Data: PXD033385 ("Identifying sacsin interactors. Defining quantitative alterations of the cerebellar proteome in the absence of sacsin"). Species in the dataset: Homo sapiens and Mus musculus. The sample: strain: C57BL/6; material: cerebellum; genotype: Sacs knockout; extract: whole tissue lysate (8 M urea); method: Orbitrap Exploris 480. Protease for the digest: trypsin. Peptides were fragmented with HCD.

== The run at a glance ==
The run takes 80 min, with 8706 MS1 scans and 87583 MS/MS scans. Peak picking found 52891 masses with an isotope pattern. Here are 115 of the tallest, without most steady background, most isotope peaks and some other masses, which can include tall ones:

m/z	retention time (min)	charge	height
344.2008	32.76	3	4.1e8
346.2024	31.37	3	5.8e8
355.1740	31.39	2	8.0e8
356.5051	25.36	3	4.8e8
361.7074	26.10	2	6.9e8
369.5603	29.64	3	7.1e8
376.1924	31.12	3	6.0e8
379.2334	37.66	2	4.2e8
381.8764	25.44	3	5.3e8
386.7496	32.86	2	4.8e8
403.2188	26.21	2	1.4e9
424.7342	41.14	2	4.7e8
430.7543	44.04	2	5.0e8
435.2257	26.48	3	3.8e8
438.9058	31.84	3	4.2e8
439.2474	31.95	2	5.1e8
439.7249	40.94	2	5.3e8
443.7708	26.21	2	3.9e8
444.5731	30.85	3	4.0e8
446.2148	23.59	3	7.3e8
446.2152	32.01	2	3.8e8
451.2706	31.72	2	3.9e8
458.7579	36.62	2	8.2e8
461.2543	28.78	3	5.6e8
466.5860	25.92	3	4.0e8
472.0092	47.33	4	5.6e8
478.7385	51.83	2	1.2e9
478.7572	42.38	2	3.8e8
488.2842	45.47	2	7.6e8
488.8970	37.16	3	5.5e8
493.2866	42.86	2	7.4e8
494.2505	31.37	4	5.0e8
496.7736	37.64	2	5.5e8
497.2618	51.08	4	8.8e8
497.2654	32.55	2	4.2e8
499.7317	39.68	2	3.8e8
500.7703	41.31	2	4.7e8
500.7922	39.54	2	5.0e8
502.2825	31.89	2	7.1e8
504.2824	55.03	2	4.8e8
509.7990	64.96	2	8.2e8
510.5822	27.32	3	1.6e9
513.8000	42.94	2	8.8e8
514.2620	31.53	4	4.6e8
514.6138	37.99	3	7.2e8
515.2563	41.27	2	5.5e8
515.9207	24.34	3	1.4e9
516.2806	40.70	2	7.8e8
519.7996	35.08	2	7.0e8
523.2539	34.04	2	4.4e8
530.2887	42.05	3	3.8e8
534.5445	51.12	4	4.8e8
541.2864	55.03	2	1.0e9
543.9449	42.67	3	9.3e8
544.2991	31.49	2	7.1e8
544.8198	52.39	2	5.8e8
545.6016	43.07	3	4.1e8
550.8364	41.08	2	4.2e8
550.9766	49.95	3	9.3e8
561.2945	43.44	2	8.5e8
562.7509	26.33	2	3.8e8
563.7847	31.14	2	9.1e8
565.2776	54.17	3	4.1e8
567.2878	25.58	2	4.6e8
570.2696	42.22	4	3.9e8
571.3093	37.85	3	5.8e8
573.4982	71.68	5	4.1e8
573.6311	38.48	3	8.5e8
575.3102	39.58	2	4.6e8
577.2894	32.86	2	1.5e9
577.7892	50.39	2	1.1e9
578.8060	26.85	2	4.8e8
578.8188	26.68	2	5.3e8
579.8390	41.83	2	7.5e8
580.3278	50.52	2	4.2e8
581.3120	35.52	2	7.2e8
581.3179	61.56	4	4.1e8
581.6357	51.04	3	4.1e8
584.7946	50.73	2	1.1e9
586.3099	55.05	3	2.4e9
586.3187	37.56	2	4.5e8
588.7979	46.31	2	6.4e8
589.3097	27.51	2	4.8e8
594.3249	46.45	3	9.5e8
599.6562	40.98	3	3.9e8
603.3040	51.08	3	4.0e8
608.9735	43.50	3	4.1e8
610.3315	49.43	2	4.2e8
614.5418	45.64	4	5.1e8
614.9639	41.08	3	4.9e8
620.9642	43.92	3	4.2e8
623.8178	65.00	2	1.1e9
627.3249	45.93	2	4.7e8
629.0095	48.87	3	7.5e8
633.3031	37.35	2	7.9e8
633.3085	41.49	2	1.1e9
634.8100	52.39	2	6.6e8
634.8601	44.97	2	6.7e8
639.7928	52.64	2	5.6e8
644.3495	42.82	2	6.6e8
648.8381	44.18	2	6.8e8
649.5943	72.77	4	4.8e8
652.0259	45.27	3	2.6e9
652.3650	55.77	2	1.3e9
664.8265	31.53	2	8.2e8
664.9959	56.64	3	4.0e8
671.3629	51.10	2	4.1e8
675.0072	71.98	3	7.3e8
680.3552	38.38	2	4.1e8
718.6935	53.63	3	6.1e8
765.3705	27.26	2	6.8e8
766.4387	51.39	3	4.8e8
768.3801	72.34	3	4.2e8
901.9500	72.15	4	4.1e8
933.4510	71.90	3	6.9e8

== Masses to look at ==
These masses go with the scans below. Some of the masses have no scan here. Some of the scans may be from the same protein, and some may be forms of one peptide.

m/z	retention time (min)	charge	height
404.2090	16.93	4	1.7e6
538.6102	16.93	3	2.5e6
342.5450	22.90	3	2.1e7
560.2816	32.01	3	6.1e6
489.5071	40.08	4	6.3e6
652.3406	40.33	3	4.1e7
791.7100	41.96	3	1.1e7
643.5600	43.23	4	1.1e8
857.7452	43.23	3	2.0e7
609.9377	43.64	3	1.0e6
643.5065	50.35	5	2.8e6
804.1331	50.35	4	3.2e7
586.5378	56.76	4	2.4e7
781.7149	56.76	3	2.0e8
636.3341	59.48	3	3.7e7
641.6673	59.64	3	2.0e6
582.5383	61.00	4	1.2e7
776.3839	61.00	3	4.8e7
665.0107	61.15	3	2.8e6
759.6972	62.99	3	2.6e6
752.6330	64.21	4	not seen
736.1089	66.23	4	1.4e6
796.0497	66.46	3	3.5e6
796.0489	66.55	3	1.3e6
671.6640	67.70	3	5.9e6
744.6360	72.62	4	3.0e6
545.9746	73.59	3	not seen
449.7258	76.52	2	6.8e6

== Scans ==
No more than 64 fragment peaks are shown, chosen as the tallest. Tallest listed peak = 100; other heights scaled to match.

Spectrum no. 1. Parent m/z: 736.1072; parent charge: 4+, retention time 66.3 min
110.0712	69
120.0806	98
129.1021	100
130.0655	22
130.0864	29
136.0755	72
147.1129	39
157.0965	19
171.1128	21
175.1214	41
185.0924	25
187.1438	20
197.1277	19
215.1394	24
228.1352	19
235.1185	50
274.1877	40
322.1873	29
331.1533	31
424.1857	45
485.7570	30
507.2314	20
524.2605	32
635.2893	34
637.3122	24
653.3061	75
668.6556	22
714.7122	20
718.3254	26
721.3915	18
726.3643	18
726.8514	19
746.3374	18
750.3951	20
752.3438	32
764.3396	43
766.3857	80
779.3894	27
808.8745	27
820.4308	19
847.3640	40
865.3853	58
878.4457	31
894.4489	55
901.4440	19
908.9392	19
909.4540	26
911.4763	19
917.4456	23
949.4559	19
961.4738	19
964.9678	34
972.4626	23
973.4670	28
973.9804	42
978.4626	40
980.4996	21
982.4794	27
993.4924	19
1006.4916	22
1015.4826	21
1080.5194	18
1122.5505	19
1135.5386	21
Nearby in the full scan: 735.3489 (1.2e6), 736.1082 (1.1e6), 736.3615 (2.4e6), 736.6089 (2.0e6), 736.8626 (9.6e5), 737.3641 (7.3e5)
Rank 1: HPNGTQETILLNHTFNETQIEW(ox)FR, good
Marked peaks:
- imm F, 120.0806
- y5, 766.3857
- y4, 653.3061
- imm H, 110.0712
- b8, 865.3853
- y6, 894.4489
- b2, 235.1185
- b8-H2O²⁺, 424.1857
- b7, 764.3396
- b17²⁺, 973.9804
- y1, 175.1214
- b8-H2O, 847.3640
- b9, 978.4626
- b6, 635.2893
- b17-H2O²⁺, 964.9678
- y3, 524.2605
- b3-H2O, 331.1533
- y2, 322.1873
- y15-H2O²⁺, 973.4670
- y15²⁺, 982.4794
- b16²⁺, 909.4540
- internal-TI, 215.1394
- y14-NH3²⁺, 917.4456
- b18-H2O²⁺, 1015.4826
- internal-TI-CO, 187.1438
- b5, 507.2314
- internal-LN, 228.1352
- internal-TI-H2O, 197.1277

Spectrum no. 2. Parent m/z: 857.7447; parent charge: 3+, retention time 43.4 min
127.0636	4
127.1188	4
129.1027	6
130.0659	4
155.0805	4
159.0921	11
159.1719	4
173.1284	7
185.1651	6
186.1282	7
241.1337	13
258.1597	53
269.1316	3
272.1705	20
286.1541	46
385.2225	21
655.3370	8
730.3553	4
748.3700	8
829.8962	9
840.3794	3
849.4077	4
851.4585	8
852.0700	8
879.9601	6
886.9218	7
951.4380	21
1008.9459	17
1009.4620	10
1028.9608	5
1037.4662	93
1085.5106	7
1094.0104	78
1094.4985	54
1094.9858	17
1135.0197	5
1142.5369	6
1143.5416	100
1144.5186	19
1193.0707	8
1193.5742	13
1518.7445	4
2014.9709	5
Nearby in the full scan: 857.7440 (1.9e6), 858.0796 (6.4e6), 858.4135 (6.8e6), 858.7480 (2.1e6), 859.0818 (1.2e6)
Rank 1: WVVIGDENYGEGSSREHAALEPR, firm
Marked peaks:
- y21²⁺, 1143.5416
- y19²⁺, 1037.4662
- y20²⁺, 1094.0104
- a2, 258.1597
- b2, 286.1541
- b3, 385.2225
- y17²⁺, 951.4380
- y2, 272.1705
- y18²⁺, 1008.9459
- y22²⁺+i, 1193.5742
- imm W, 159.0921
- y15²⁺, 829.8962
- precursor-NH3³⁺, 852.0700
- y22²⁺, 1193.0707
- y12²⁺, 655.3370
- y14²⁺, 748.3700
- y16²⁺, 886.9218
- y19-NH3²⁺, 1028.9608
- y21-NH3²⁺, 1135.0197

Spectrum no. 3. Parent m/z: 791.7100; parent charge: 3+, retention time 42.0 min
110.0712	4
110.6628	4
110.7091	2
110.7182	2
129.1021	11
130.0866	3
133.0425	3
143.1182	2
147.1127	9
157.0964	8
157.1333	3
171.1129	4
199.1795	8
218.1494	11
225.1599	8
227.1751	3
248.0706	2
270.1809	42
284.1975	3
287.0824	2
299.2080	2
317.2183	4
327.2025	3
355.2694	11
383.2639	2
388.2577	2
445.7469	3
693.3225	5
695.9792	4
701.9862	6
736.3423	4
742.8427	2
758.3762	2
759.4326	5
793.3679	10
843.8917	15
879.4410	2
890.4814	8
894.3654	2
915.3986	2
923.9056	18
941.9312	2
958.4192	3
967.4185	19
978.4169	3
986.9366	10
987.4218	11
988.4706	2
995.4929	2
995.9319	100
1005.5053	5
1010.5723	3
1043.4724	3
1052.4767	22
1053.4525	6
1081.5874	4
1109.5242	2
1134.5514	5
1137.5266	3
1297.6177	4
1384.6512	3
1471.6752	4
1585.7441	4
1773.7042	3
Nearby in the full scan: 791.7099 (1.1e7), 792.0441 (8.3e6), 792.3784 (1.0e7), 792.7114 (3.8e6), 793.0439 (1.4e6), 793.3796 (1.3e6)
Rank 1: VGLIGSC(cam)TNSSYEDMGRSAAVAK, firm
Marked peaks:
- y19²⁺, 995.9319
- b3, 270.1809
- y20²⁺, 1052.4767
- y18²⁺, 967.4185
- y17²⁺, 923.9056
- y16²⁺, 843.8917
- y2, 218.1494
- y19-NH3²⁺, 987.4218
- a4, 355.2694
- a2, 129.1021
- y19-H2O²⁺, 986.9366
- y15²⁺, 793.3679
- y1, 147.1127
- y9, 890.4814
- internal-LI-CO, 199.1795
- b2, 157.0964
- y20³⁺, 701.9862
- y11, 1134.5514
- y10, 1005.5053
- internal-GL, 171.1129
- y14, 1471.6752
- y14²⁺, 736.3423
- y12, 1297.6177
- y3, 317.2183
- y15, 1585.7441
- y1-NH3, 130.0866
- y13, 1384.6512
- y18-H2O²⁺, 958.4192
- y20-H2O²⁺, 1043.4724
- y22²⁺, 1137.5266
- internal-LI, 227.1751
- y9²⁺, 445.7469
- internal-GLI, 284.1975
- imm C(cam), 133.0425
- internal-GL-CO, 143.1182
- b4, 383.2639
- y3-H2O, 299.2080
- internal-SC(cam), 248.0706
- y17-NH3²⁺, 915.3986
- y4, 388.2577

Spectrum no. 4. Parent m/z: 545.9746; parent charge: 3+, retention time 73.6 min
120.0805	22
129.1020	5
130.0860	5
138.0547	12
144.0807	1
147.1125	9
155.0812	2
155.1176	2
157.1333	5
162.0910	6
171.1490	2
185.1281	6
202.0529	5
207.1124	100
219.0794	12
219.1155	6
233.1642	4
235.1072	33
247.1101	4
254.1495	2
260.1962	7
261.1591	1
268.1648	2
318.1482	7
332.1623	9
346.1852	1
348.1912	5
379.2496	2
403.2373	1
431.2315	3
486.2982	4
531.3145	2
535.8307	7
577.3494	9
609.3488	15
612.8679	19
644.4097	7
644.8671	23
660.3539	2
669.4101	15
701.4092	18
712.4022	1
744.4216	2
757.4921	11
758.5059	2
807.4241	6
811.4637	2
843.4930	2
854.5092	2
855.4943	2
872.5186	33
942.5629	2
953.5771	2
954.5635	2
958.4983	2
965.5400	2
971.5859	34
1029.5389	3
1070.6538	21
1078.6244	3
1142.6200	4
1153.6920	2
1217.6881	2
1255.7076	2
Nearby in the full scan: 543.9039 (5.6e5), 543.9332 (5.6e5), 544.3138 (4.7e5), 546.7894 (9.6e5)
Rank 1: SFLAM(ox)VVDIVRELK, firm
Marked peaks:
- a2, 207.1124
- y8, 971.5859
- y7, 872.5186
- b2, 235.1072
- y11²⁺, 644.8671
- imm F, 120.0805
- y9, 1070.6538
- y11-CH4SO²⁺, 612.8679
- y12²⁺, 701.4092
- y12-CH4SO²⁺, 669.4101
- y10²⁺, 609.3488
- internal-AM(ox), 219.0794
- y6, 757.4921
- y10-CH4SO²⁺, 577.3494
- y1, 147.1125
- internal-LAM(ox), 332.1623
- y9²⁺, 535.8307
- y5, 644.4097
- internal-AM(ox)V, 318.1482
- y2, 260.1962
- internal-M(ox)V-CO, 219.1155
- internal-LA, 185.1281
- b3, 348.1912
- internal-LA-CO, 157.1333
- y1-H2O, 129.1020
- y1-NH3, 130.0860
- y8²⁺, 486.2982
- internal-FL-CO, 233.1642
- internal-M(ox)V, 247.1101
- internal-LAM(ox)V, 431.2315
- y7-NH3, 855.4943
- y10-CH4SO, 1153.6920
- y7-H2O, 854.5092
- y8-H2O, 953.5771
- y10, 1217.6881
- y8-NH3, 954.5635
- y6²⁺, 379.2496
- internal-FL, 261.1591

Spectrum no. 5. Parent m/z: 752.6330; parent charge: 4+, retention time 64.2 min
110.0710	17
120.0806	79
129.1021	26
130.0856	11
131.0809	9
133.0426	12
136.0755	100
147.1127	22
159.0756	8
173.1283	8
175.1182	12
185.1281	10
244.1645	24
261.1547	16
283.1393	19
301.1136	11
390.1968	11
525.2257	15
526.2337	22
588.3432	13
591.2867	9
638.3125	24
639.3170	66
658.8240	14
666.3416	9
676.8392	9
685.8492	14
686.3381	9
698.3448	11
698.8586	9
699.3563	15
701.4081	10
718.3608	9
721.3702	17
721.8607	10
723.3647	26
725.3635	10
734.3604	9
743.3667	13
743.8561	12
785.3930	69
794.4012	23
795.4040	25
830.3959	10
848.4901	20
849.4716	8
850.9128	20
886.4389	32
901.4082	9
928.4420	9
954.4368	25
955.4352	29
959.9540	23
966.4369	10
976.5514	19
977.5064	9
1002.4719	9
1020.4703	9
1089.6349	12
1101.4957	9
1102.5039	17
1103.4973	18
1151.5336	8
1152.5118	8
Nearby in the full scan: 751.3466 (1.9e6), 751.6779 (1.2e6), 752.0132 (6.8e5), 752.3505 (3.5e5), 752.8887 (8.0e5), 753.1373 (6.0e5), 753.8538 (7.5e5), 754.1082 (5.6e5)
Rank 1: LRPDRVAM(ox)QDATAQMAM(ox)LQFISSGLPK, good
Marked peaks:
- imm F, 120.0806
- b14²⁺, 785.3930
- b16²⁺, 886.4389
- y1-H2O, 129.1021
- y2, 244.1645
- b17²⁺, 959.9540
- y1, 147.1127
- y8, 848.4901
- b15²⁺, 850.9128
- y9, 976.5514
- b13²⁺, 721.3702
- b12²⁺, 685.8492
- y6, 588.3432
- y10, 1089.6349
- b3-H2O²⁺, 175.1182
- y1-NH3, 130.0856
- y7, 701.4081
- b12-H2O²⁺, 676.8392
- b16³⁺, 591.2867

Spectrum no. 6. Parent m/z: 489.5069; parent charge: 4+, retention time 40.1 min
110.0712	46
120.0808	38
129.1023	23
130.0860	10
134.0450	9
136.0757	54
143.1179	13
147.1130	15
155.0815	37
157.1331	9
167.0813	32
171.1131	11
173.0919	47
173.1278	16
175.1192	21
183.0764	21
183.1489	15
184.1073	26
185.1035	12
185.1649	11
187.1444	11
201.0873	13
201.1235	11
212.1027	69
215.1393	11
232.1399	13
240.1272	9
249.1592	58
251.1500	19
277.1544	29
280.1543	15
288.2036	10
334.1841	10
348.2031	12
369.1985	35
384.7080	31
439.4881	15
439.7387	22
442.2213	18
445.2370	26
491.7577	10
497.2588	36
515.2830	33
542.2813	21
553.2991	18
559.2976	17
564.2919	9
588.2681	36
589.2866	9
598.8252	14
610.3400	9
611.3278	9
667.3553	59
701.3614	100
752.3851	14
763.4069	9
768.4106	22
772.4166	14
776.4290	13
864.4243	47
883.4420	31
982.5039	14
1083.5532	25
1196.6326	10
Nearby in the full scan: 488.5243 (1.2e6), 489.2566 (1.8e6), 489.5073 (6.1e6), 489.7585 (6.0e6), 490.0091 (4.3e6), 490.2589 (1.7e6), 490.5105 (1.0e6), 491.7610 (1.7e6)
Rank 1: EAPNPIHLTVDTGLQHGR, firm
Marked peaks:
- internal-PN, 212.1027
- y6, 667.3553
- a2, 173.0919
- imm H, 110.0712
- y4, 497.2588
- y3, 369.1985
- y14³⁺, 515.2830
- y7²⁺, 384.7080
- y8, 883.4420
- internal-PN-CO, 184.1073
- y12³⁺, 445.2370
- y10, 1083.5532
- y16⁴⁺+i, 439.7387
- y7, 768.4106
- y1, 175.1192
- b2-H2O, 183.0764
- y10²⁺, 542.2813
- internal-IH, 251.1500
- y15³⁺, 553.2991
- y8²⁺, 442.2213
- internal-PNPIH, 559.2976
- internal-TV-CO, 173.1278
- y16⁴⁺, 439.4881
- y9, 982.5039
- y11²⁺, 598.8252
- y14²⁺, 772.4166
- y2, 232.1399
- internal-GL-CO, 143.1179
- b2, 201.0873
- y3²⁺, 185.1035
- internal-PIH, 348.2031
- internal-LT, 215.1393
- internal-TV, 201.1235
- internal-LT-CO, 187.1444
- internal-GL, 171.1131
- y9²⁺, 491.7577
- y11, 1196.6326
- y6²⁺, 334.1841
- y14-H2O²⁺, 763.4069
- y5, 610.3400

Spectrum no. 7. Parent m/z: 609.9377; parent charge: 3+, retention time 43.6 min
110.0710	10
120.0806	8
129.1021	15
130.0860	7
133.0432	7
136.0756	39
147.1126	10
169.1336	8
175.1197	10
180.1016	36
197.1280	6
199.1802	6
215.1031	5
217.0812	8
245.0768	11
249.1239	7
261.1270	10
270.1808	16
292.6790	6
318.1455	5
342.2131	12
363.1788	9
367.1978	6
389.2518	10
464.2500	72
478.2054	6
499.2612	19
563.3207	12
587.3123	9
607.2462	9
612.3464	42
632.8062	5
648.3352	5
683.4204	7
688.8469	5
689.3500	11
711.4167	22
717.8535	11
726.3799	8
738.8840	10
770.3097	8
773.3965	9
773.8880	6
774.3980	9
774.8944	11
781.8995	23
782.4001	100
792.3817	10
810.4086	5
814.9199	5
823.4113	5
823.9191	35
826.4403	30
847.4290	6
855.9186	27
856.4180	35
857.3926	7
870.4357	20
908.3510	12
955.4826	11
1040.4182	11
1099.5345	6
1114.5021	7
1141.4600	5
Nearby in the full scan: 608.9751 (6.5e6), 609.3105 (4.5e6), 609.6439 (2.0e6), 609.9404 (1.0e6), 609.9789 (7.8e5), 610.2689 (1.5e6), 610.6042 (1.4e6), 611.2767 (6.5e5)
Rank 1: VGLIGSC(cam)TNSS(-h2o)YEDMGR, speculative or VGLIGSC(cam)TNS(-h2o)SYEDMGR, speculative or VGLIGSC(cam)T(-h2o)NSSYEDMGR, speculative
Marked peaks, taking the likeliest candidate:
- imm Y, 136.0756
- b3, 270.1808
- a2, 129.1021
- y8-H2O, 908.3510
- y9, 1040.4182
- y1, 175.1197
- y5, 607.2462
- y3, 363.1788
- y6, 770.3097
- imm C(cam), 133.0432
- y4, 478.2054
- y10, 1141.4600

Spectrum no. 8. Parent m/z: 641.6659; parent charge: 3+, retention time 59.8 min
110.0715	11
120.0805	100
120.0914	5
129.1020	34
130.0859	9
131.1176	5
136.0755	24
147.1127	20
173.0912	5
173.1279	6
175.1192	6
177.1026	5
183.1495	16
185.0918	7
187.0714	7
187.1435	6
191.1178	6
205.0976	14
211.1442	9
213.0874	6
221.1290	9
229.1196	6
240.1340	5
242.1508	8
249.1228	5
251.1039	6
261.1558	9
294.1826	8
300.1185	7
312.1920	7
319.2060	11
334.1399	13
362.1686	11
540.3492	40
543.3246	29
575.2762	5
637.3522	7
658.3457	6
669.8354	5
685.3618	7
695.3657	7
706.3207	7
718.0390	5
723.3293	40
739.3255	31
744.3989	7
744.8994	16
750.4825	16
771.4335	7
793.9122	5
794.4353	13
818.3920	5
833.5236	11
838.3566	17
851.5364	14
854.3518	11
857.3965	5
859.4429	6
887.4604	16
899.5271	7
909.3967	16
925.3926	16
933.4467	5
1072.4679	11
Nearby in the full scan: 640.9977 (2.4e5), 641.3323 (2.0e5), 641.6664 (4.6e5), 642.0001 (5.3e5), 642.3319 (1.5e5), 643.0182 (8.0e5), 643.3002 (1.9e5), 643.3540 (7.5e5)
Rank 1: unknown

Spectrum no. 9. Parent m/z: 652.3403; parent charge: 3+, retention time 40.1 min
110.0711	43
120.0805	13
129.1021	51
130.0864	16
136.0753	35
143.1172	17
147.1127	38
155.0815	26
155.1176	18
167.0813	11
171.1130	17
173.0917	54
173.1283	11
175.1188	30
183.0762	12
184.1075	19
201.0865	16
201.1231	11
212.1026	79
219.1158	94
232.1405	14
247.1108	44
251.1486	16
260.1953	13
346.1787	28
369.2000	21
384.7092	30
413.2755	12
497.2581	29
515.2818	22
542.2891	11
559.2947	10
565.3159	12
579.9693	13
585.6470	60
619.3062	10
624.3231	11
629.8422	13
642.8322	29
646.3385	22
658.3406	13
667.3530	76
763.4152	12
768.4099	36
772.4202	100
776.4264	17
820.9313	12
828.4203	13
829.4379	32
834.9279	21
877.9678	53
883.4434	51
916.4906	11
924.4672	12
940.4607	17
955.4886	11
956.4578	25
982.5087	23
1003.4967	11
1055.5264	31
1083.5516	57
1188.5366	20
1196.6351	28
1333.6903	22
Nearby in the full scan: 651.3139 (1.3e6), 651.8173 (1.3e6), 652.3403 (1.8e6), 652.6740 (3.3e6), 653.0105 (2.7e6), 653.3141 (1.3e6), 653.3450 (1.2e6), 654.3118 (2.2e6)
Same neutral mass as scan 6, in a different charge state and at about the same time. Shared peaks include scan 6's y4, y7, y7²⁺, y8, y9, y10, y11 and y14²⁺.
Rank 1: EAPNPIHLTVDTGLQHGR, firm
Marked peaks:
- y14²⁺, 772.4202
- internal-PN, 212.1026
- y16³⁺, 585.6470
- y10, 1083.5516
- a2, 173.0917
- y16²⁺, 877.9678
- y8, 883.4434
- imm H, 110.0711
- y7, 768.4099
- y15²⁺, 829.4379
- y7²⁺, 384.7092
- y1, 175.1188
- y4, 497.2581
- y11, 1196.6351
- y9, 982.5087
- precursor-H2O³⁺, 646.3385
- y12, 1333.6903
- y3, 369.2000
- internal-PN-CO, 184.1075
- internal-GL-CO, 143.1172
- internal-GL, 171.1130
- internal-IH, 251.1486
- b2, 201.0865
- y2, 232.1405
- y12-H2O²⁺, 658.3406
- y14-H2O²⁺, 763.4152
- b2-H2O, 183.0762
- y15-NH3²⁺, 820.9313
- internal-TV-CO, 173.1283
- internal-TV, 201.1231
- b9-H2O, 955.4886
- internal-PNPIH, 559.2947

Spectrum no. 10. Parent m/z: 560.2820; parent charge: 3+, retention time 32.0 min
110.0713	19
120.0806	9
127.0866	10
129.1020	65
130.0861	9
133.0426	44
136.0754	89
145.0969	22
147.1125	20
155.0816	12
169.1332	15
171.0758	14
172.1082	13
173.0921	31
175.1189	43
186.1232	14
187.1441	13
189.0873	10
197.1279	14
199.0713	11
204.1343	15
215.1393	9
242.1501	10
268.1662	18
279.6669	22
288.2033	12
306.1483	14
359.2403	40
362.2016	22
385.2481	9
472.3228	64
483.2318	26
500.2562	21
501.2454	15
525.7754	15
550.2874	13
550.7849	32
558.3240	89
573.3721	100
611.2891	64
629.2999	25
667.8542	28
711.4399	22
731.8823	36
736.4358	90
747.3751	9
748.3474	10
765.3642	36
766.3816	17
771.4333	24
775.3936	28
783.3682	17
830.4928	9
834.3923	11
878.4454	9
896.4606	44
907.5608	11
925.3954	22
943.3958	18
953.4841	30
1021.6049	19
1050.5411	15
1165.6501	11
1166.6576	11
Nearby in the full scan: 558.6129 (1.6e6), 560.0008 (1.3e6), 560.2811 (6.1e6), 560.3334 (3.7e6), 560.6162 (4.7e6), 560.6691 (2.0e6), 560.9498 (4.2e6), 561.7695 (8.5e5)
Rank 1: ESQRQPGC(cam)YTLALR, firm
Marked peaks:
- y5, 573.3721
- y6, 736.4358
- imm Y, 136.0754
- y4, 472.3228
- b5-H2O, 611.2891
- imm C(cam), 133.0426
- y7, 896.4606
- y1, 175.1189
- y3, 359.2403
- y12²⁺, 731.8823
- b7-H2O, 765.3642
- y8, 953.4841
- y13²⁺, 775.3936
- y11²⁺, 667.8542
- b4-H2O, 483.2318
- b5, 629.2999
- b8-H2O, 925.3954
- internal-SQRQ, 500.2562
- b8, 943.3958
- b7, 783.3682
- b4, 501.2454
- y9, 1050.5411
- y9²⁺, 525.7754
- internal-TL-H2O, 197.1279
- b5-H2O²⁺, 306.1483
- internal-TL-CO, 187.1441
- y2, 288.2033
- internal-PG, 155.0816
- b2-H2O, 199.0713
- internal-PG-CO, 127.0866
- a2, 189.0873
- internal-TL, 215.1393
Looks chimeric with: ATLVKPTPVNVPVSQK (3+), giving y1 147.1125, b2 173.0921, y3 362.2016, y5 558.3240, b7 711.4399, y7 771.4333, b9 907.5608, b10 1021.6049, y11 1165.6501

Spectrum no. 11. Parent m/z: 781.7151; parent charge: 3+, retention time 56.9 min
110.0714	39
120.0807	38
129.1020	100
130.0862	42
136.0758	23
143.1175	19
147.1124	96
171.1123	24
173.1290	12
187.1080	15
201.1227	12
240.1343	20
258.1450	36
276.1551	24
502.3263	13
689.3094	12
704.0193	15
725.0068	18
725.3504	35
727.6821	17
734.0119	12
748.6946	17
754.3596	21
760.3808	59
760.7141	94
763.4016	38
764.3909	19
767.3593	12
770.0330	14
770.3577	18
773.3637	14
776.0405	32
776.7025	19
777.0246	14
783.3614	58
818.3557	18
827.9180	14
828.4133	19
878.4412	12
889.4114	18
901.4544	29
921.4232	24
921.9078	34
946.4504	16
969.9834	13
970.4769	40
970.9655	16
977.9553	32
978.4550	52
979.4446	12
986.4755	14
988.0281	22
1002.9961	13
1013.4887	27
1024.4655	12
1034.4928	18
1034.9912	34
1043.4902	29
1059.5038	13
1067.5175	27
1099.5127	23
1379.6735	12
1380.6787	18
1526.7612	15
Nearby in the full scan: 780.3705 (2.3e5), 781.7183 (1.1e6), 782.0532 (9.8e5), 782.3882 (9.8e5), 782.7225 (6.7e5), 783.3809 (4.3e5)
Rank 1: VAM(ox)SHFEPSEYIRYDLLEK, firm
Marked peaks:
- y1-H2O, 129.1020
- y1, 147.1124
- precursor-CH4SO³⁺+i, 760.7141
- precursor-CH4SO³⁺, 760.3808
- b16²⁺+i, 978.4550
- y1-NH3, 130.0862
- imm H, 110.0714
- imm F, 120.0807
- y12²⁺, 763.4016
- y2-H2O, 258.1450
- b17²⁺+i, 1034.9912
- precursor-NH3³⁺, 776.0405
- b16²⁺, 977.9553
- y14²⁺, 901.4544
- y16²⁺, 1013.4887
- b15²⁺, 921.4232
- y2, 276.1551
- b2, 171.1123
- imm Y, 136.0758
- y13²⁺+i, 828.4133
- a2, 143.1175
- b17²⁺, 1034.4928
- b7, 818.3557
- y18³⁺, 748.6946
- b13-H2O²⁺, 773.3637
- y13²⁺, 827.9180
- y15²⁺, 969.9834
- y4, 502.3263
- b6, 689.3094

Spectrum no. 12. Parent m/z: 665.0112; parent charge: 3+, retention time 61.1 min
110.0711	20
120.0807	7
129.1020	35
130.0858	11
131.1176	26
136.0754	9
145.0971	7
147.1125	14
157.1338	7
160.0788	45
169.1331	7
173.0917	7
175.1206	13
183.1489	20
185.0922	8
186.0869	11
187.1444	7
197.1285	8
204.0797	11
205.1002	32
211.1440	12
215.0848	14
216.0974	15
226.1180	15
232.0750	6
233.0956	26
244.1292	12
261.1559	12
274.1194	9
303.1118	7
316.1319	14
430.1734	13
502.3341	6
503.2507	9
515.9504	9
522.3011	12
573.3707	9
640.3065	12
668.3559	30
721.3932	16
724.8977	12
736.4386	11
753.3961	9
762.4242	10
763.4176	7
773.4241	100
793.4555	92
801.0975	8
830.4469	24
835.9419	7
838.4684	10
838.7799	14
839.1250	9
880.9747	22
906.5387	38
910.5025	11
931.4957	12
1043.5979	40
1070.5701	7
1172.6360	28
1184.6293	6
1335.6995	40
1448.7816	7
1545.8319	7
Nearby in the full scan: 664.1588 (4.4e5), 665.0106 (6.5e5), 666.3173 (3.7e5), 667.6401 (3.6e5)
Rank 1: MTTNPIYEHIGYATLLR, firm
Marked peaks:
- y13²⁺, 773.4241
- y7, 793.4555
- y9, 1043.5979
- y11, 1335.6995
- y8, 906.5387
- a2, 205.1002
- y11²⁺, 668.3559
- y10, 1172.6360
- b2, 233.0956
- y14²⁺, 830.4469
- y15²⁺, 880.9747
- imm H, 110.0711
- internal-PI-CO, 183.1489
- internal-TN, 216.0974
- b2-H2O, 215.0848
- b3-H2O, 316.1319
- y1, 175.1206
- b4-H2O, 430.1734
- internal-PI, 211.1440
- y12²⁺, 724.8977
- b6-H2O, 640.3065
- y16²⁺, 931.4957
- y9²⁺, 522.3011
- y6, 736.4386
- internal-PIYEHI, 753.3961
- imm Y, 136.0754
- internal-PIYE, 503.2507
- y5, 573.3707
- internal-AT-CO, 145.0971
- internal-AT, 173.0917
- y13, 1545.8319
- y12, 1448.7816
- y4, 502.3341

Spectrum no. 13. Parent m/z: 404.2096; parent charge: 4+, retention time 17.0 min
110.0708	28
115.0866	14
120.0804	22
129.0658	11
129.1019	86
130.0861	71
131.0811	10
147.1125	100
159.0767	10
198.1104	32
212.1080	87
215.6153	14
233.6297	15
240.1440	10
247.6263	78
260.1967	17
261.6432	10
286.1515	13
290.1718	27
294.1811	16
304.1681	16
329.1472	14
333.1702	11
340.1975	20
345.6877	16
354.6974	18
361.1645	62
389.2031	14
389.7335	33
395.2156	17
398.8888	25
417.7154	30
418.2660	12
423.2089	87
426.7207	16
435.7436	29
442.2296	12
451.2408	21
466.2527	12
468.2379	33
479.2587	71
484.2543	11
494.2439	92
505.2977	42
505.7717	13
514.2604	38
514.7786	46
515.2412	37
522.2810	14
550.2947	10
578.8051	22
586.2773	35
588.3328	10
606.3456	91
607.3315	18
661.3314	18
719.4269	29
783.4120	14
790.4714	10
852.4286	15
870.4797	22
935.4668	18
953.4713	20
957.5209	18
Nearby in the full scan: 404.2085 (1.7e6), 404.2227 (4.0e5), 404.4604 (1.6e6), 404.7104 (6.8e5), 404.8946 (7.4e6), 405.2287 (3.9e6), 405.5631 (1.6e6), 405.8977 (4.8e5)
Rank 1: RM(ox)GPGAASGGERPNLK, firm
Marked peaks:
- y1, 147.1125
- y1-H2O, 129.1019
- y1-NH3, 130.0861
- y9²⁺, 479.2587
- b3, 361.1645
- y10²⁺, 514.7786
- b5, 515.2412
- b6, 586.2773
- y8²⁺, 435.7436
- y12²⁺, 578.8051
- y8, 870.4797
- b5-CH4SO, 451.2408
- y9, 957.5209
- y2, 260.1967
- b6-CH4SO, 522.2810
- y10-H2O²⁺, 505.7717
- a3, 333.1702
- y11²⁺, 550.2947
- b2-CH4SO, 240.1440
Looks chimeric with: REHALTSGTIK (3+), giving b2 286.1515, y4 418.2660, b3 423.2089, b4 494.2439, y5 505.2977, y6 606.3456, b5 607.3315, y7 719.4269, y8 790.4714, b8 852.4286

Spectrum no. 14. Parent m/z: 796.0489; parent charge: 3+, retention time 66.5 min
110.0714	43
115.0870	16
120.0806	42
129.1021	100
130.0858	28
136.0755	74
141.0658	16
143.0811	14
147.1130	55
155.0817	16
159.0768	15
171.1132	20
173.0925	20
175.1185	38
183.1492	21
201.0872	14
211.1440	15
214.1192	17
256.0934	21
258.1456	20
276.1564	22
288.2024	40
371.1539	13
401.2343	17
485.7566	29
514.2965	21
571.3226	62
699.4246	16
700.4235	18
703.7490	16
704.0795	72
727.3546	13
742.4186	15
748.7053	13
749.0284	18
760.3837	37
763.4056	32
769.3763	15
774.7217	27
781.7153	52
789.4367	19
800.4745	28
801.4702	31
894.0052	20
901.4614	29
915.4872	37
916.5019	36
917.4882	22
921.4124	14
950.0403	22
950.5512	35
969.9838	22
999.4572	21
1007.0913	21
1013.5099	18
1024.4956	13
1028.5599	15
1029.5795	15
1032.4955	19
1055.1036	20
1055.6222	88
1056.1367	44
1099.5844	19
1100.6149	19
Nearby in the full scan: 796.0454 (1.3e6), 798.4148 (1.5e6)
Relative to scan 11, the neutral mass is about 43.00 Da heavier. The peaks in common include scan 11's y1, y2, y12²⁺, y14²⁺, y15²⁺ and y16²⁺. Moved by the same mass, divided by the ion's charge: scan 11's b2 to 214.1192, b16²⁺ to 999.4572.
Rank 1: (carb)-VAM(ox)SHFEPSEYIRYDLLEK, good
Marked peaks:
- y1-H2O, 129.1021
- imm Y, 136.0755
- y1, 147.1130
- imm H, 110.0714
- imm F, 120.0806
- y12²⁺, 763.4056
- y14²⁺, 901.4614
- y1-NH3, 130.0858
- precursor-CH4SO³⁺, 774.7217
- y2, 276.1564
- y15²⁺, 969.9838
- b16²⁺, 999.4572
- y2-H2O, 258.1456
- y16²⁺, 1013.5099
- b2, 214.1192
- a1, 115.0870
- b1, 143.0811

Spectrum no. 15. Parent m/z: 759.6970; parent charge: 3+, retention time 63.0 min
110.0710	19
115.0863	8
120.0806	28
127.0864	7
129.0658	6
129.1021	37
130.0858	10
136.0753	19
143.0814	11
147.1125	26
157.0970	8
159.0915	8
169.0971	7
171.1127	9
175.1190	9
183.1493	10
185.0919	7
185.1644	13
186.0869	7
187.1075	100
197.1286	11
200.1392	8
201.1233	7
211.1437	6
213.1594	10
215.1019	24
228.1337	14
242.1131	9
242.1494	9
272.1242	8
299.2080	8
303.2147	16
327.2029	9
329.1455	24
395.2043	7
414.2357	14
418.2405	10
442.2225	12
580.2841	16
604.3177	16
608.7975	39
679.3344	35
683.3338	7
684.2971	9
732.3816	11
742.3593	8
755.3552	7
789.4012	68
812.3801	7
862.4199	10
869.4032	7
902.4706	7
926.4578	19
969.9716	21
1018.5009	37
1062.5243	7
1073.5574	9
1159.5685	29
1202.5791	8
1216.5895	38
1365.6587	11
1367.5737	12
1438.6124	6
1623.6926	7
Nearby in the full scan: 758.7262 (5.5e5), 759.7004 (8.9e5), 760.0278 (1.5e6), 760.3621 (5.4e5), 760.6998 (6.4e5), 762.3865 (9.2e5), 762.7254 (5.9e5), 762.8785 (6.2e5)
Rank 1: DVGGIVLANAC(triox)GPC(cam)IGQWDRK, good
Marked peaks:
- a2, 187.1075
- y6, 789.4012
- y10²⁺, 608.7975
- y10, 1216.5895
- y1-H2O, 129.1021
- y9, 1159.5685
- y1, 147.1125
- b4, 329.1455
- b2, 215.1019
- y9²⁺, 580.2841
- y2, 303.2147
- y4, 604.3177
- internal-GGI, 228.1337
- a5, 414.2357
- internal-IV-CO, 185.1644
- y11, 1367.5737
- b5, 442.2225
- y5, 732.3816
- y3, 418.2405
- y1-NH3, 130.0858
- internal-IV, 213.1594
- internal-VGGI, 327.2029
- internal-GI, 171.1127
- y11²⁺, 684.2971
- imm W, 159.0915
- b3, 272.1242
- internal-VG, 157.0970
- y7, 902.4706
- y8, 1062.5243
- y6²⁺, 395.2043
- y14, 1623.6926
- internal-AN, 186.0869
- y12, 1438.6124

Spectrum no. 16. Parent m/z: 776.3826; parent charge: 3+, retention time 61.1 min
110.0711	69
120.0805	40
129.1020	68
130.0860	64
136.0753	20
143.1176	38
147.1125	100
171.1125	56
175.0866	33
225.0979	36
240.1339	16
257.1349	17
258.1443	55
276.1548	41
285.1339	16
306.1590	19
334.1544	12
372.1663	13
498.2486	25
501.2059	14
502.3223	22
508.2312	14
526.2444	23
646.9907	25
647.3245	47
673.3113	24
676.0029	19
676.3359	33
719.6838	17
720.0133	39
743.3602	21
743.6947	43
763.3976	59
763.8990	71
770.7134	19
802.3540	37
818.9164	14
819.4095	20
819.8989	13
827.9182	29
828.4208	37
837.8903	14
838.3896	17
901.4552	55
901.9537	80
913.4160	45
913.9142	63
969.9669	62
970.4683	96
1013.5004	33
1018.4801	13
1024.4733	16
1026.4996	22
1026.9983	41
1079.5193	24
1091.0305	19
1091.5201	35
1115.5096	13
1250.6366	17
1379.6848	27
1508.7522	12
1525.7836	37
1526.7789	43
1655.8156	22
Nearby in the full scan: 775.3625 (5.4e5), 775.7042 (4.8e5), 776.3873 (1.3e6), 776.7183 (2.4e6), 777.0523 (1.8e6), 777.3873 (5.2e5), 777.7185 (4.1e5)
Against scan 11, the neutral mass is about 16.00 Da lighter. Shared peaks include scan 11's b2, y1, y2, y4, y12²⁺, y13²⁺, y14²⁺ and y16²⁺. Shifted by that mass, divided by the ion's charge: scan 11's b6 to 673.3113, b7 to 802.3540, b15²⁺ to 913.4160, b17²⁺ to 1026.4996, y18³⁺ to 743.3602.
Rank 1: VAMSHFEPSEYIRYDLLEK, firm
Marked peaks:
- y1, 147.1125
- y14²⁺+i, 901.9537
- y12²⁺+i, 763.8990
- imm H, 110.0711
- y1-H2O, 129.1020
- y1-NH3, 130.0860
- b15²⁺+i, 913.9142
- y12²⁺, 763.3976
- b2, 171.1125
- y2-H2O, 258.1443
- y14²⁺, 901.4552
- b15²⁺, 913.4160
- y12+i, 1526.7789
- y18³⁺+i, 743.6947
- y2, 276.1548
- b17²⁺+i, 1026.9983
- imm F, 120.0805
- y17³⁺+i, 720.0133
- a2, 143.1176
- b7, 802.3540
- y13²⁺+i, 828.4208
- y12, 1525.7836
- internal-SH, 225.0979
- y16³⁺+i, 676.3359
- y16²⁺, 1013.5004
- y13²⁺, 827.9182
- a5, 498.2486
- b6, 673.3113
- b5, 526.2444
- b17²⁺, 1026.4996
- y4, 502.3223
- y18³⁺, 743.3602
- imm Y, 136.0753
- y13-NH3²⁺, 819.4095
- precursor-NH3³⁺, 770.7134
- y16³⁺, 676.0029
- y17³⁺, 719.6838
- internal-HF, 285.1339
- internal-SHFE, 501.2059
- b5-H2O, 508.2312
- y13-H2O²⁺, 818.9164
- internal-SHF, 372.1663
- y12-NH3, 1508.7522

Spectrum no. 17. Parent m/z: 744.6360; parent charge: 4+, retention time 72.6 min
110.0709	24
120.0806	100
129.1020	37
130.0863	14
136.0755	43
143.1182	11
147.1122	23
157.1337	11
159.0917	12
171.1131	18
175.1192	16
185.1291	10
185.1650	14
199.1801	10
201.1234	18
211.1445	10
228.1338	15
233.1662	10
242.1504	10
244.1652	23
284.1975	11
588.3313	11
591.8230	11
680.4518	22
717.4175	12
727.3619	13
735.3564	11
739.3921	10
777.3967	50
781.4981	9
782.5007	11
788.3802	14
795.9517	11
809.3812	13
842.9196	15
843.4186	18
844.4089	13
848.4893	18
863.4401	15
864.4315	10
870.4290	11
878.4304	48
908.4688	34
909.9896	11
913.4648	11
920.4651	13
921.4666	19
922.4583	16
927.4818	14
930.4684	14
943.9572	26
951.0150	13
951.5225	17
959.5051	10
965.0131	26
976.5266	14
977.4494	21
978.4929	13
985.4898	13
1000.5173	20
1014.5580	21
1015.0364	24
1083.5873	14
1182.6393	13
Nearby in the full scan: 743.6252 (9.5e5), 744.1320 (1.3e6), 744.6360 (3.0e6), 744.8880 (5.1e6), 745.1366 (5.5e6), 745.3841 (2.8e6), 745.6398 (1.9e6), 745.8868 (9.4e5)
Against scan 5, this peptide measures about 31.99 Da lighter. Recurring here: that scan's y1, y2, y6 and y8. Shifted by that mass, divided by the ion's charge: that scan's b17²⁺ to 943.9572.
Rank 1: LRPDRVAMQDATAQMAMLQFISSGLPK, good
Marked peaks:
- imm F, 120.0806
- b14²⁺, 777.3967
- b16²⁺, 878.4304
- y1-H2O, 129.1020
- b17²⁺, 943.9572
- y2, 244.1652
- y1, 147.1122
- b18²⁺, 1000.5173
- y8, 848.4893
- b15²⁺+i, 843.4186
- b3-H2O²⁺, 175.1192
- b15²⁺, 842.9196
- y1-NH3, 130.0863
- y24³⁺, 870.4290
- y6, 588.3313
- y5-H2O²⁺, 242.1504
- y9-NH3, 959.5051

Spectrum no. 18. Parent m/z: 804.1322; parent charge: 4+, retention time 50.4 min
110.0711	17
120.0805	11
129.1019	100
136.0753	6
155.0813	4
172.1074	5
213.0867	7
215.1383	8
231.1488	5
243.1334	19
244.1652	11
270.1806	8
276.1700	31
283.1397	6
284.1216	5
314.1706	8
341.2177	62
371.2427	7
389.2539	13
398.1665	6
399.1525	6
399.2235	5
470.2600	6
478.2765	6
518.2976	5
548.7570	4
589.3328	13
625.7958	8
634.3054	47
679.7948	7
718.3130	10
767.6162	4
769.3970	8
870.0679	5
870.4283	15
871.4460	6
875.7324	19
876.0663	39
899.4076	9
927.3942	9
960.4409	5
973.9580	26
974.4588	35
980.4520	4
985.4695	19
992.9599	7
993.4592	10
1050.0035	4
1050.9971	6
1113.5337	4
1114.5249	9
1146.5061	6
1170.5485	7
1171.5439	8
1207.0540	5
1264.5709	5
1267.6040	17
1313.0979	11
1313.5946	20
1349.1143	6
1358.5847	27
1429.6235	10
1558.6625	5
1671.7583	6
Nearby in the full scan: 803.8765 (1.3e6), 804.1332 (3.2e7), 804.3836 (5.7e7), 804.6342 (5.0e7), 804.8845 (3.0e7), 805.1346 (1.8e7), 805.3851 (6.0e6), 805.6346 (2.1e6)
Rank 1: FKLEAPDADELPRSDFDPGQDTYQHPPK, firm
Marked peaks:
- y1-H2O, 129.1019
- y3, 341.2177
- y11²⁺, 634.3054
- y23³⁺+i, 876.0663
- b17²⁺+i, 974.4588
- b2, 276.1700
- b17²⁺, 973.9580
- y23²⁺+i, 1313.5946
- y23³⁺, 875.7324
- internal-LE, 243.1334
- y8, 985.4695
- y11, 1267.6040
- imm H, 110.0711
- b5, 589.3328
- b3, 389.2539
- y2, 244.1652
- imm F, 120.0805
- y23²⁺, 1313.0979
- y17²⁺+i, 993.4592
- internal-PRSDFD, 718.3130
- y24³⁺, 899.4076
- y20²⁺, 1171.5439
- y6, 769.3970
- internal-LE-CO, 215.1383
- y11-NH3²⁺, 625.7958
- internal-LEA, 314.1706
- internal-PD, 213.0867
- y10, 1170.5485
- y17²⁺, 992.9599
- b3-H2O, 371.2427
- y4, 478.2765
- internal-DPGQ, 398.1665
- internal-PGQ, 283.1397
- internal-PDAD, 399.1525
- b19²⁺, 1050.9971
- imm Y, 136.0753
- b4, 518.2976
- b23³⁺, 870.0679
- y22²⁺, 1264.5709
- y21²⁺, 1207.0540
- internal-APD, 284.1216
- internal-PG, 155.0813
- y9-NH3²⁺, 548.7570
- y9, 1113.5337

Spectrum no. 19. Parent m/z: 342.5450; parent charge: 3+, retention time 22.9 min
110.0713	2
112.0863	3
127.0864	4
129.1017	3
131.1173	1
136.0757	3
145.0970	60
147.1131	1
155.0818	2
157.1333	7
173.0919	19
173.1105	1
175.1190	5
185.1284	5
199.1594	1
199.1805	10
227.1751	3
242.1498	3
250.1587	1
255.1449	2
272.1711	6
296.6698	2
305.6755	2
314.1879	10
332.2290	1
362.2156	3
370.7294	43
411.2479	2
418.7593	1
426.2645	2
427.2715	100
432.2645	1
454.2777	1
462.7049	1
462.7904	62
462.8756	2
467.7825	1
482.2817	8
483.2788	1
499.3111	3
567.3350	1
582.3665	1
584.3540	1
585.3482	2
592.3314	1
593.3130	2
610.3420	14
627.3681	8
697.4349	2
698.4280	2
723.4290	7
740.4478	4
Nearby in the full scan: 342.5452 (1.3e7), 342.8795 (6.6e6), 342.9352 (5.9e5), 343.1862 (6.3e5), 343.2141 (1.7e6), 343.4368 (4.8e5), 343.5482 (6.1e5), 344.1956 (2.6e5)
Rank 1: TALLQARPR, firm
Marked peaks:
- y7²⁺, 427.2715
- y8²⁺, 462.7904
- a2, 145.0970
- y6²⁺, 370.7294
- b2, 173.0919
- y5-NH3, 610.3420
- y5²⁺, 314.1879
- internal-LL-CO, 199.1805
- y4-NH3, 482.2817
- y5, 627.3681
- internal-AL-CO, 157.1333
- y6-NH3, 723.4290
- y2, 272.1711
- internal-AL, 185.1284
- y1, 175.1190
- y6, 740.4478
- y4, 499.3111
- imm R-NH3, 112.0863
- internal-LL, 227.1751
- y6-NH3²⁺, 362.2156
- internal-LQ, 242.1498
- y5-NH3²⁺, 305.6755
- b2-H2O, 155.0818
- y2-NH3, 255.1449
- y3-NH3, 411.2479
- y4²⁺, 250.1587
- y8-NH3²⁺, 454.2777
- y7-NH3²⁺, 418.7593

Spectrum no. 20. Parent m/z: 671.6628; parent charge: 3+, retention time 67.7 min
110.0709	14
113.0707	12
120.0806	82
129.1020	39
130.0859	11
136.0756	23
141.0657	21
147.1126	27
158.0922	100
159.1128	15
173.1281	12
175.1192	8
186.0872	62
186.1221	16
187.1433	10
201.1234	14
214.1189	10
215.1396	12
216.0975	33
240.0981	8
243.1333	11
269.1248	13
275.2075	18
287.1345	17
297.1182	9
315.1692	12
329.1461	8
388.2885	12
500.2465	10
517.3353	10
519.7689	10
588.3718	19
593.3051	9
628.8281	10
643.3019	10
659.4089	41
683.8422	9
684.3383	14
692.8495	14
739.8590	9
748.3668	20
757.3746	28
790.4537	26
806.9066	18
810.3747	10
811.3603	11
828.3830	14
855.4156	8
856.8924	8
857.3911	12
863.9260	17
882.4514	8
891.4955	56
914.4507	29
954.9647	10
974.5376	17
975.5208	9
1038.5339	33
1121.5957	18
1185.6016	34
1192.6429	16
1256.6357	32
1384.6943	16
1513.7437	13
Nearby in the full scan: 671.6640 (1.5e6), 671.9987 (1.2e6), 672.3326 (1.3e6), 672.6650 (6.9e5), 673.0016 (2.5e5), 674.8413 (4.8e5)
Rank 1: NATNVEQAFM(ox)TMAAEIKK, firm
Marked peaks:
- a2, 158.0922
- imm F, 120.0806
- b2, 186.0872
- y8, 891.4955
- y6, 659.4089
- y1-H2O, 129.1020
- y10, 1185.6016
- internal-TN, 216.0975
- y9, 1038.5339
- y11, 1256.6357
- y16²⁺, 914.4507
- y13²⁺, 757.3746
- y1, 147.1126
- y7, 790.4537
- y13-H2O²⁺, 748.3668
- y5, 588.3718
- y10-CH4SO, 1121.5957
- y2, 275.2075
- y14²⁺, 806.9066
- b3, 287.1345
- y9-CH4SO, 974.5376
- y15²⁺, 863.9260
- y11-CH4SO, 1192.6429
- y12, 1384.6943
- internal-NV-CO, 186.1221
- b8, 828.3830
- y12-NH3²⁺, 684.3383
- y12²⁺, 692.8495
- y13, 1513.7437
- b3-H2O, 269.1248
- internal-EI-CO, 215.1396
- y3, 388.2885
- b8-NH3, 811.3603
- y1-NH3, 130.0859
- internal-EI, 243.1333
- y11²⁺, 628.8281
- b5, 500.2465
- y9²⁺, 519.7689
- b8-H2O, 810.3747
- y4, 517.3353
- internal-NV, 214.1189
- y12-H2O²⁺, 683.8422
- y10²⁺, 593.3051
- y16-CH4SO²⁺, 882.4514
- y15-NH3²⁺, 855.4156
- internal-EQA, 329.1461

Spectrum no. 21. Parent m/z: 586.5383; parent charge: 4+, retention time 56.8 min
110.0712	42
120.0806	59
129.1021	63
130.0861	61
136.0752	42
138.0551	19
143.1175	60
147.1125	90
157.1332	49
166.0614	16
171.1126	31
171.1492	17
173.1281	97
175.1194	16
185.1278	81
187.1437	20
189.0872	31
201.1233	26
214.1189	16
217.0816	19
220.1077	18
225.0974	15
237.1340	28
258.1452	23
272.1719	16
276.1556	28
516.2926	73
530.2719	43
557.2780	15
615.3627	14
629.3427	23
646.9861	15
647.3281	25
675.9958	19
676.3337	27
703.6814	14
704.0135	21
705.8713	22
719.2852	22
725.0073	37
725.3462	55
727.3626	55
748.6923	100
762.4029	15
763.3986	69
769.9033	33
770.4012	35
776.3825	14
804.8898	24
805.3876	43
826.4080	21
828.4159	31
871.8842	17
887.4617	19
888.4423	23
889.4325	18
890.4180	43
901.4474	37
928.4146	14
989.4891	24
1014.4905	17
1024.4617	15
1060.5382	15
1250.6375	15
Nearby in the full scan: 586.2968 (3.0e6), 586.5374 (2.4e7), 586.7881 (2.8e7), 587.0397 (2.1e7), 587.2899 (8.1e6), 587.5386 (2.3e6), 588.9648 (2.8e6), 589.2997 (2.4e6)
The same neutral mass as scan 11, at another charge and at about the same time. Shared peaks include that scan's b2, y1, y2, y12²⁺, y14²⁺ and y18³⁺.
Rank 1: VAM(ox)SHFEPSEYIRYDLLEK, good
Marked peaks:
- y18³⁺, 748.6923
- y1, 147.1125
- y8-H2O²⁺, 516.2926
- y12²⁺, 763.3986
- y1-H2O, 129.1021
- y1-NH3, 130.0861
- a2, 143.1175
- imm F, 120.0806
- y17³⁺+i, 725.3462
- imm H, 110.0712
- imm Y, 136.0752
- y14²⁺, 901.4474
- y17³⁺, 725.0073
- b2, 171.1126
- y2, 276.1556
- y16³⁺+i, 676.3337
- y2-H2O, 258.1452
- y11-H2O²⁺, 705.8713
- y16³⁺, 675.9958
- y15³⁺, 646.9861
- y6-H2O, 762.4029

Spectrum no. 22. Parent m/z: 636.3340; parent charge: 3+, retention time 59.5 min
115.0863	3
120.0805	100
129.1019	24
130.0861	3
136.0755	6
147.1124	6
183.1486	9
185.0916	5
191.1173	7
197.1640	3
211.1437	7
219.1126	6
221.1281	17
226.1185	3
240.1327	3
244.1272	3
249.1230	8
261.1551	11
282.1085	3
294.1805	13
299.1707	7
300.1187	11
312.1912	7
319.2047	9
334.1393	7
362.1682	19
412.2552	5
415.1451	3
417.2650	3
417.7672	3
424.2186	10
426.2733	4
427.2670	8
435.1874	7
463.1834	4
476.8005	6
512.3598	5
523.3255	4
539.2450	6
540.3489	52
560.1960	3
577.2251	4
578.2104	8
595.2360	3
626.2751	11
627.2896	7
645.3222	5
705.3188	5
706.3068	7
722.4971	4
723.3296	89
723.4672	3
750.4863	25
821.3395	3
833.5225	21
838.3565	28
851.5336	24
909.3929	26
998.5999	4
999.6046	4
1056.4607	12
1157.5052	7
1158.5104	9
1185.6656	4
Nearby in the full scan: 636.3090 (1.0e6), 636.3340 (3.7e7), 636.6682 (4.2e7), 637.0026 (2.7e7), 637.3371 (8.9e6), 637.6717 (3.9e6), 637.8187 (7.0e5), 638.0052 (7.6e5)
Rank 1: KQGLLPLTFADPSDYNK, firm
Marked peaks:
- b2-H2O²⁺, 120.0805
- y6, 723.3296
- b5, 540.3489
- y7, 838.3565
- y8, 909.3929
- b7, 750.4863
- b8, 851.5336
- y1-H2O, 129.1019
- b8-H2O, 833.5225
- y6²⁺, 362.1682
- internal-TF-CO, 221.1281
- internal-PLT-H2O, 294.1805
- y9, 1056.4607
- y2, 261.1551
- internal-DPS, 300.1187
- y5, 626.2751
- y3, 424.2186
- internal-LP-CO, 183.1486
- b6²⁺, 319.2047
- y10+i, 1158.5104
- b4, 427.2670
- internal-TF, 249.1230
- internal-FA-CO, 191.1173
- internal-PLT, 312.1912
- internal-LP, 211.1437
- y10, 1157.5052
- internal-TFAD, 435.1874
- internal-FAD, 334.1393
- y11-NH3²⁺, 627.2896
- y6-NH3, 706.3068
- internal-QGL, 299.1707
- y1, 147.1124
- internal-FA, 219.1126
- y4, 539.2450
- imm Y, 136.0755
- internal-PLTFAD, 645.3222
- internal-PS, 185.0916
- internal-QGLL, 412.2552
- y6-H2O, 705.3188
- b9+i, 999.6046
- b5-NH3, 523.3255
- internal-PSDY, 463.1834
- b9, 998.5999
- internal-PSDYN, 577.2251
- b8²⁺, 426.2733
- internal-DPSD, 415.1451
- y1-NH3, 130.0861
- b8-H2O²⁺+i, 417.7672
- b8-H2O²⁺, 417.2650
- b2-NH3, 240.1327
- internal-DPS-H2O, 282.1085
- y2-NH3, 244.1272

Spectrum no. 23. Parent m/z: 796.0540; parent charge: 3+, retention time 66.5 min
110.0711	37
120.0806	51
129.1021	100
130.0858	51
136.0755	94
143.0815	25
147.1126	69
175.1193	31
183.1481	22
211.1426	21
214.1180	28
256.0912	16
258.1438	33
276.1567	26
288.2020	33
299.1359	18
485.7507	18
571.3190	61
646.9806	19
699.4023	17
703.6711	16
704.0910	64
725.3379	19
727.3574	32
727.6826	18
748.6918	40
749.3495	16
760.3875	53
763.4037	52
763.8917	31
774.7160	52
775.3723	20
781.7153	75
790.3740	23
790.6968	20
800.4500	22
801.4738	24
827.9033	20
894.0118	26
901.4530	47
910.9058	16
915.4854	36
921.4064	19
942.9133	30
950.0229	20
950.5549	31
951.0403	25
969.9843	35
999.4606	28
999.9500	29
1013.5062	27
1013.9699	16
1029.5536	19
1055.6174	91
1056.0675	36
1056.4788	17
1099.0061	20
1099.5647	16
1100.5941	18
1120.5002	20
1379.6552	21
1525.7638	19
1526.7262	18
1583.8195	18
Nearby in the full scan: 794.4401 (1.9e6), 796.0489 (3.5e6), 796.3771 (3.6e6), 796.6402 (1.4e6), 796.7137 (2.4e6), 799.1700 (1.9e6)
Same precursor as scan 14 and at about the same time. Shared peaks include scan 14's b2, b16²⁺, y1, y2, y12²⁺, y14²⁺, y15²⁺ and y16²⁺.
Rank 1: (carb)-VAM(ox)SHFEPSEYIRYDLLEK, good
Marked peaks:
- y1-H2O, 129.1021
- imm Y, 136.0755
- y1, 147.1126
- precursor-CH4SO³⁺, 774.7160
- y12²⁺, 763.4037
- imm F, 120.0806
- y1-NH3, 130.0858
- y14²⁺, 901.4530
- y18³⁺, 748.6918
- imm H, 110.0711
- y15²⁺, 969.9843
- y2-H2O, 258.1438
- b15²⁺, 942.9133
- b2, 214.1180
- b16²⁺, 999.4606
- y16²⁺, 1013.5062
- y2, 276.1567
- b1, 143.0815
- precursor-NH3³⁺, 790.3740
- b18²⁺, 1120.5002
- y13²⁺, 827.9033
- y12, 1525.7638

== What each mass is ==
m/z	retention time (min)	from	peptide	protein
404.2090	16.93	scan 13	RM(ox)GPGAASGGERPNLK	Rab1b
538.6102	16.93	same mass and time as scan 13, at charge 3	RM(ox)GPGAASGGERPNLK	Rab1b
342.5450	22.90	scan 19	TALLQARPR	Sfxn5
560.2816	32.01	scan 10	ESQRQPGC(cam)YTLALR	Chn2
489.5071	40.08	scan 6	EAPNPIHLTVDTGLQHGR	Eif3f
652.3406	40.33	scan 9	EAPNPIHLTVDTGLQHGR	Eif3f
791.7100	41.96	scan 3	VGLIGSC(cam)TNSSYEDMGRSAAVAK	Aco2
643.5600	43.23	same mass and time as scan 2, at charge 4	WVVIGDENYGEGSSREHAALEPR	Aco2
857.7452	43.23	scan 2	WVVIGDENYGEGSSREHAALEPR	Aco2
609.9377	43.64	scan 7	VGLIGSC(cam)TNSS(-h2o)YEDMGR (only a guess)	Aco2, if the peptide is right
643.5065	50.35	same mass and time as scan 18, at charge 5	FKLEAPDADELPRSDFDPGQDTYQHPPK	Aco2
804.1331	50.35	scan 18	FKLEAPDADELPRSDFDPGQDTYQHPPK	Aco2
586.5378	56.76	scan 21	VAM(ox)SHFEPSEYIRYDLLEK	Aco2
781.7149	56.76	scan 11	VAM(ox)SHFEPSEYIRYDLLEK	Aco2
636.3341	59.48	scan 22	KQGLLPLTFADPSDYNK	Aco2
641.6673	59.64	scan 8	unlabelled	-
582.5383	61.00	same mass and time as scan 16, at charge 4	VAMSHFEPSEYIRYDLLEK	Aco2
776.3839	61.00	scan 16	VAMSHFEPSEYIRYDLLEK	Aco2
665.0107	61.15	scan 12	MTTNPIYEHIGYATLLR	Chn2
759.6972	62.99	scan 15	DVGGIVLANAC(triox)GPC(cam)IGQWDRK	Aco2
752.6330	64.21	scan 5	LRPDRVAM(ox)QDATAQMAM(ox)LQFISSGLPK	Aco2
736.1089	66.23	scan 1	HPNGTQETILLNHTFNETQIEW(ox)FR	Aco2
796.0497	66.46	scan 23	(carb)-VAM(ox)SHFEPSEYIRYDLLEK	Aco2
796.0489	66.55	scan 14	(carb)-VAM(ox)SHFEPSEYIRYDLLEK	Aco2
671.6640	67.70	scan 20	NATNVEQAFM(ox)TMAAEIKK	Rab1b (or a close relative)
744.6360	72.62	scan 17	LRPDRVAMQDATAQMAMLQFISSGLPK	Aco2
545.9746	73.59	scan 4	SFLAM(ox)VVDIVRELK	Pdxk
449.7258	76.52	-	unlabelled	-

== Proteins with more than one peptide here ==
- Scans 1, 2, 3, 5, 11, 14, 15, 16, 17, 18, 21, 22 and 23: 8 peptides of Aconitate hydratase, mitochondrial (Aco2, Q99KI0). These scans cover residues 32-50, 91-117, 379-401, 438-458, 522-549, 657-679, 701-717 and 744-767 of its 780 residues. Scan 7 may belong here too.
- Scans 10 and 12: 2 peptides of Chimaerin (Chn2, Q3V2R3). These scans cover residues 84-97 and 147-163 of its 468 residues.
- Scans 13 and 20: 2 peptides of Ras-related protein Rab-1B (Rab1b, Q9D1G1). These scans cover residues 154-187 of its 201 residues. 1 of the peptides could also come from a close relative.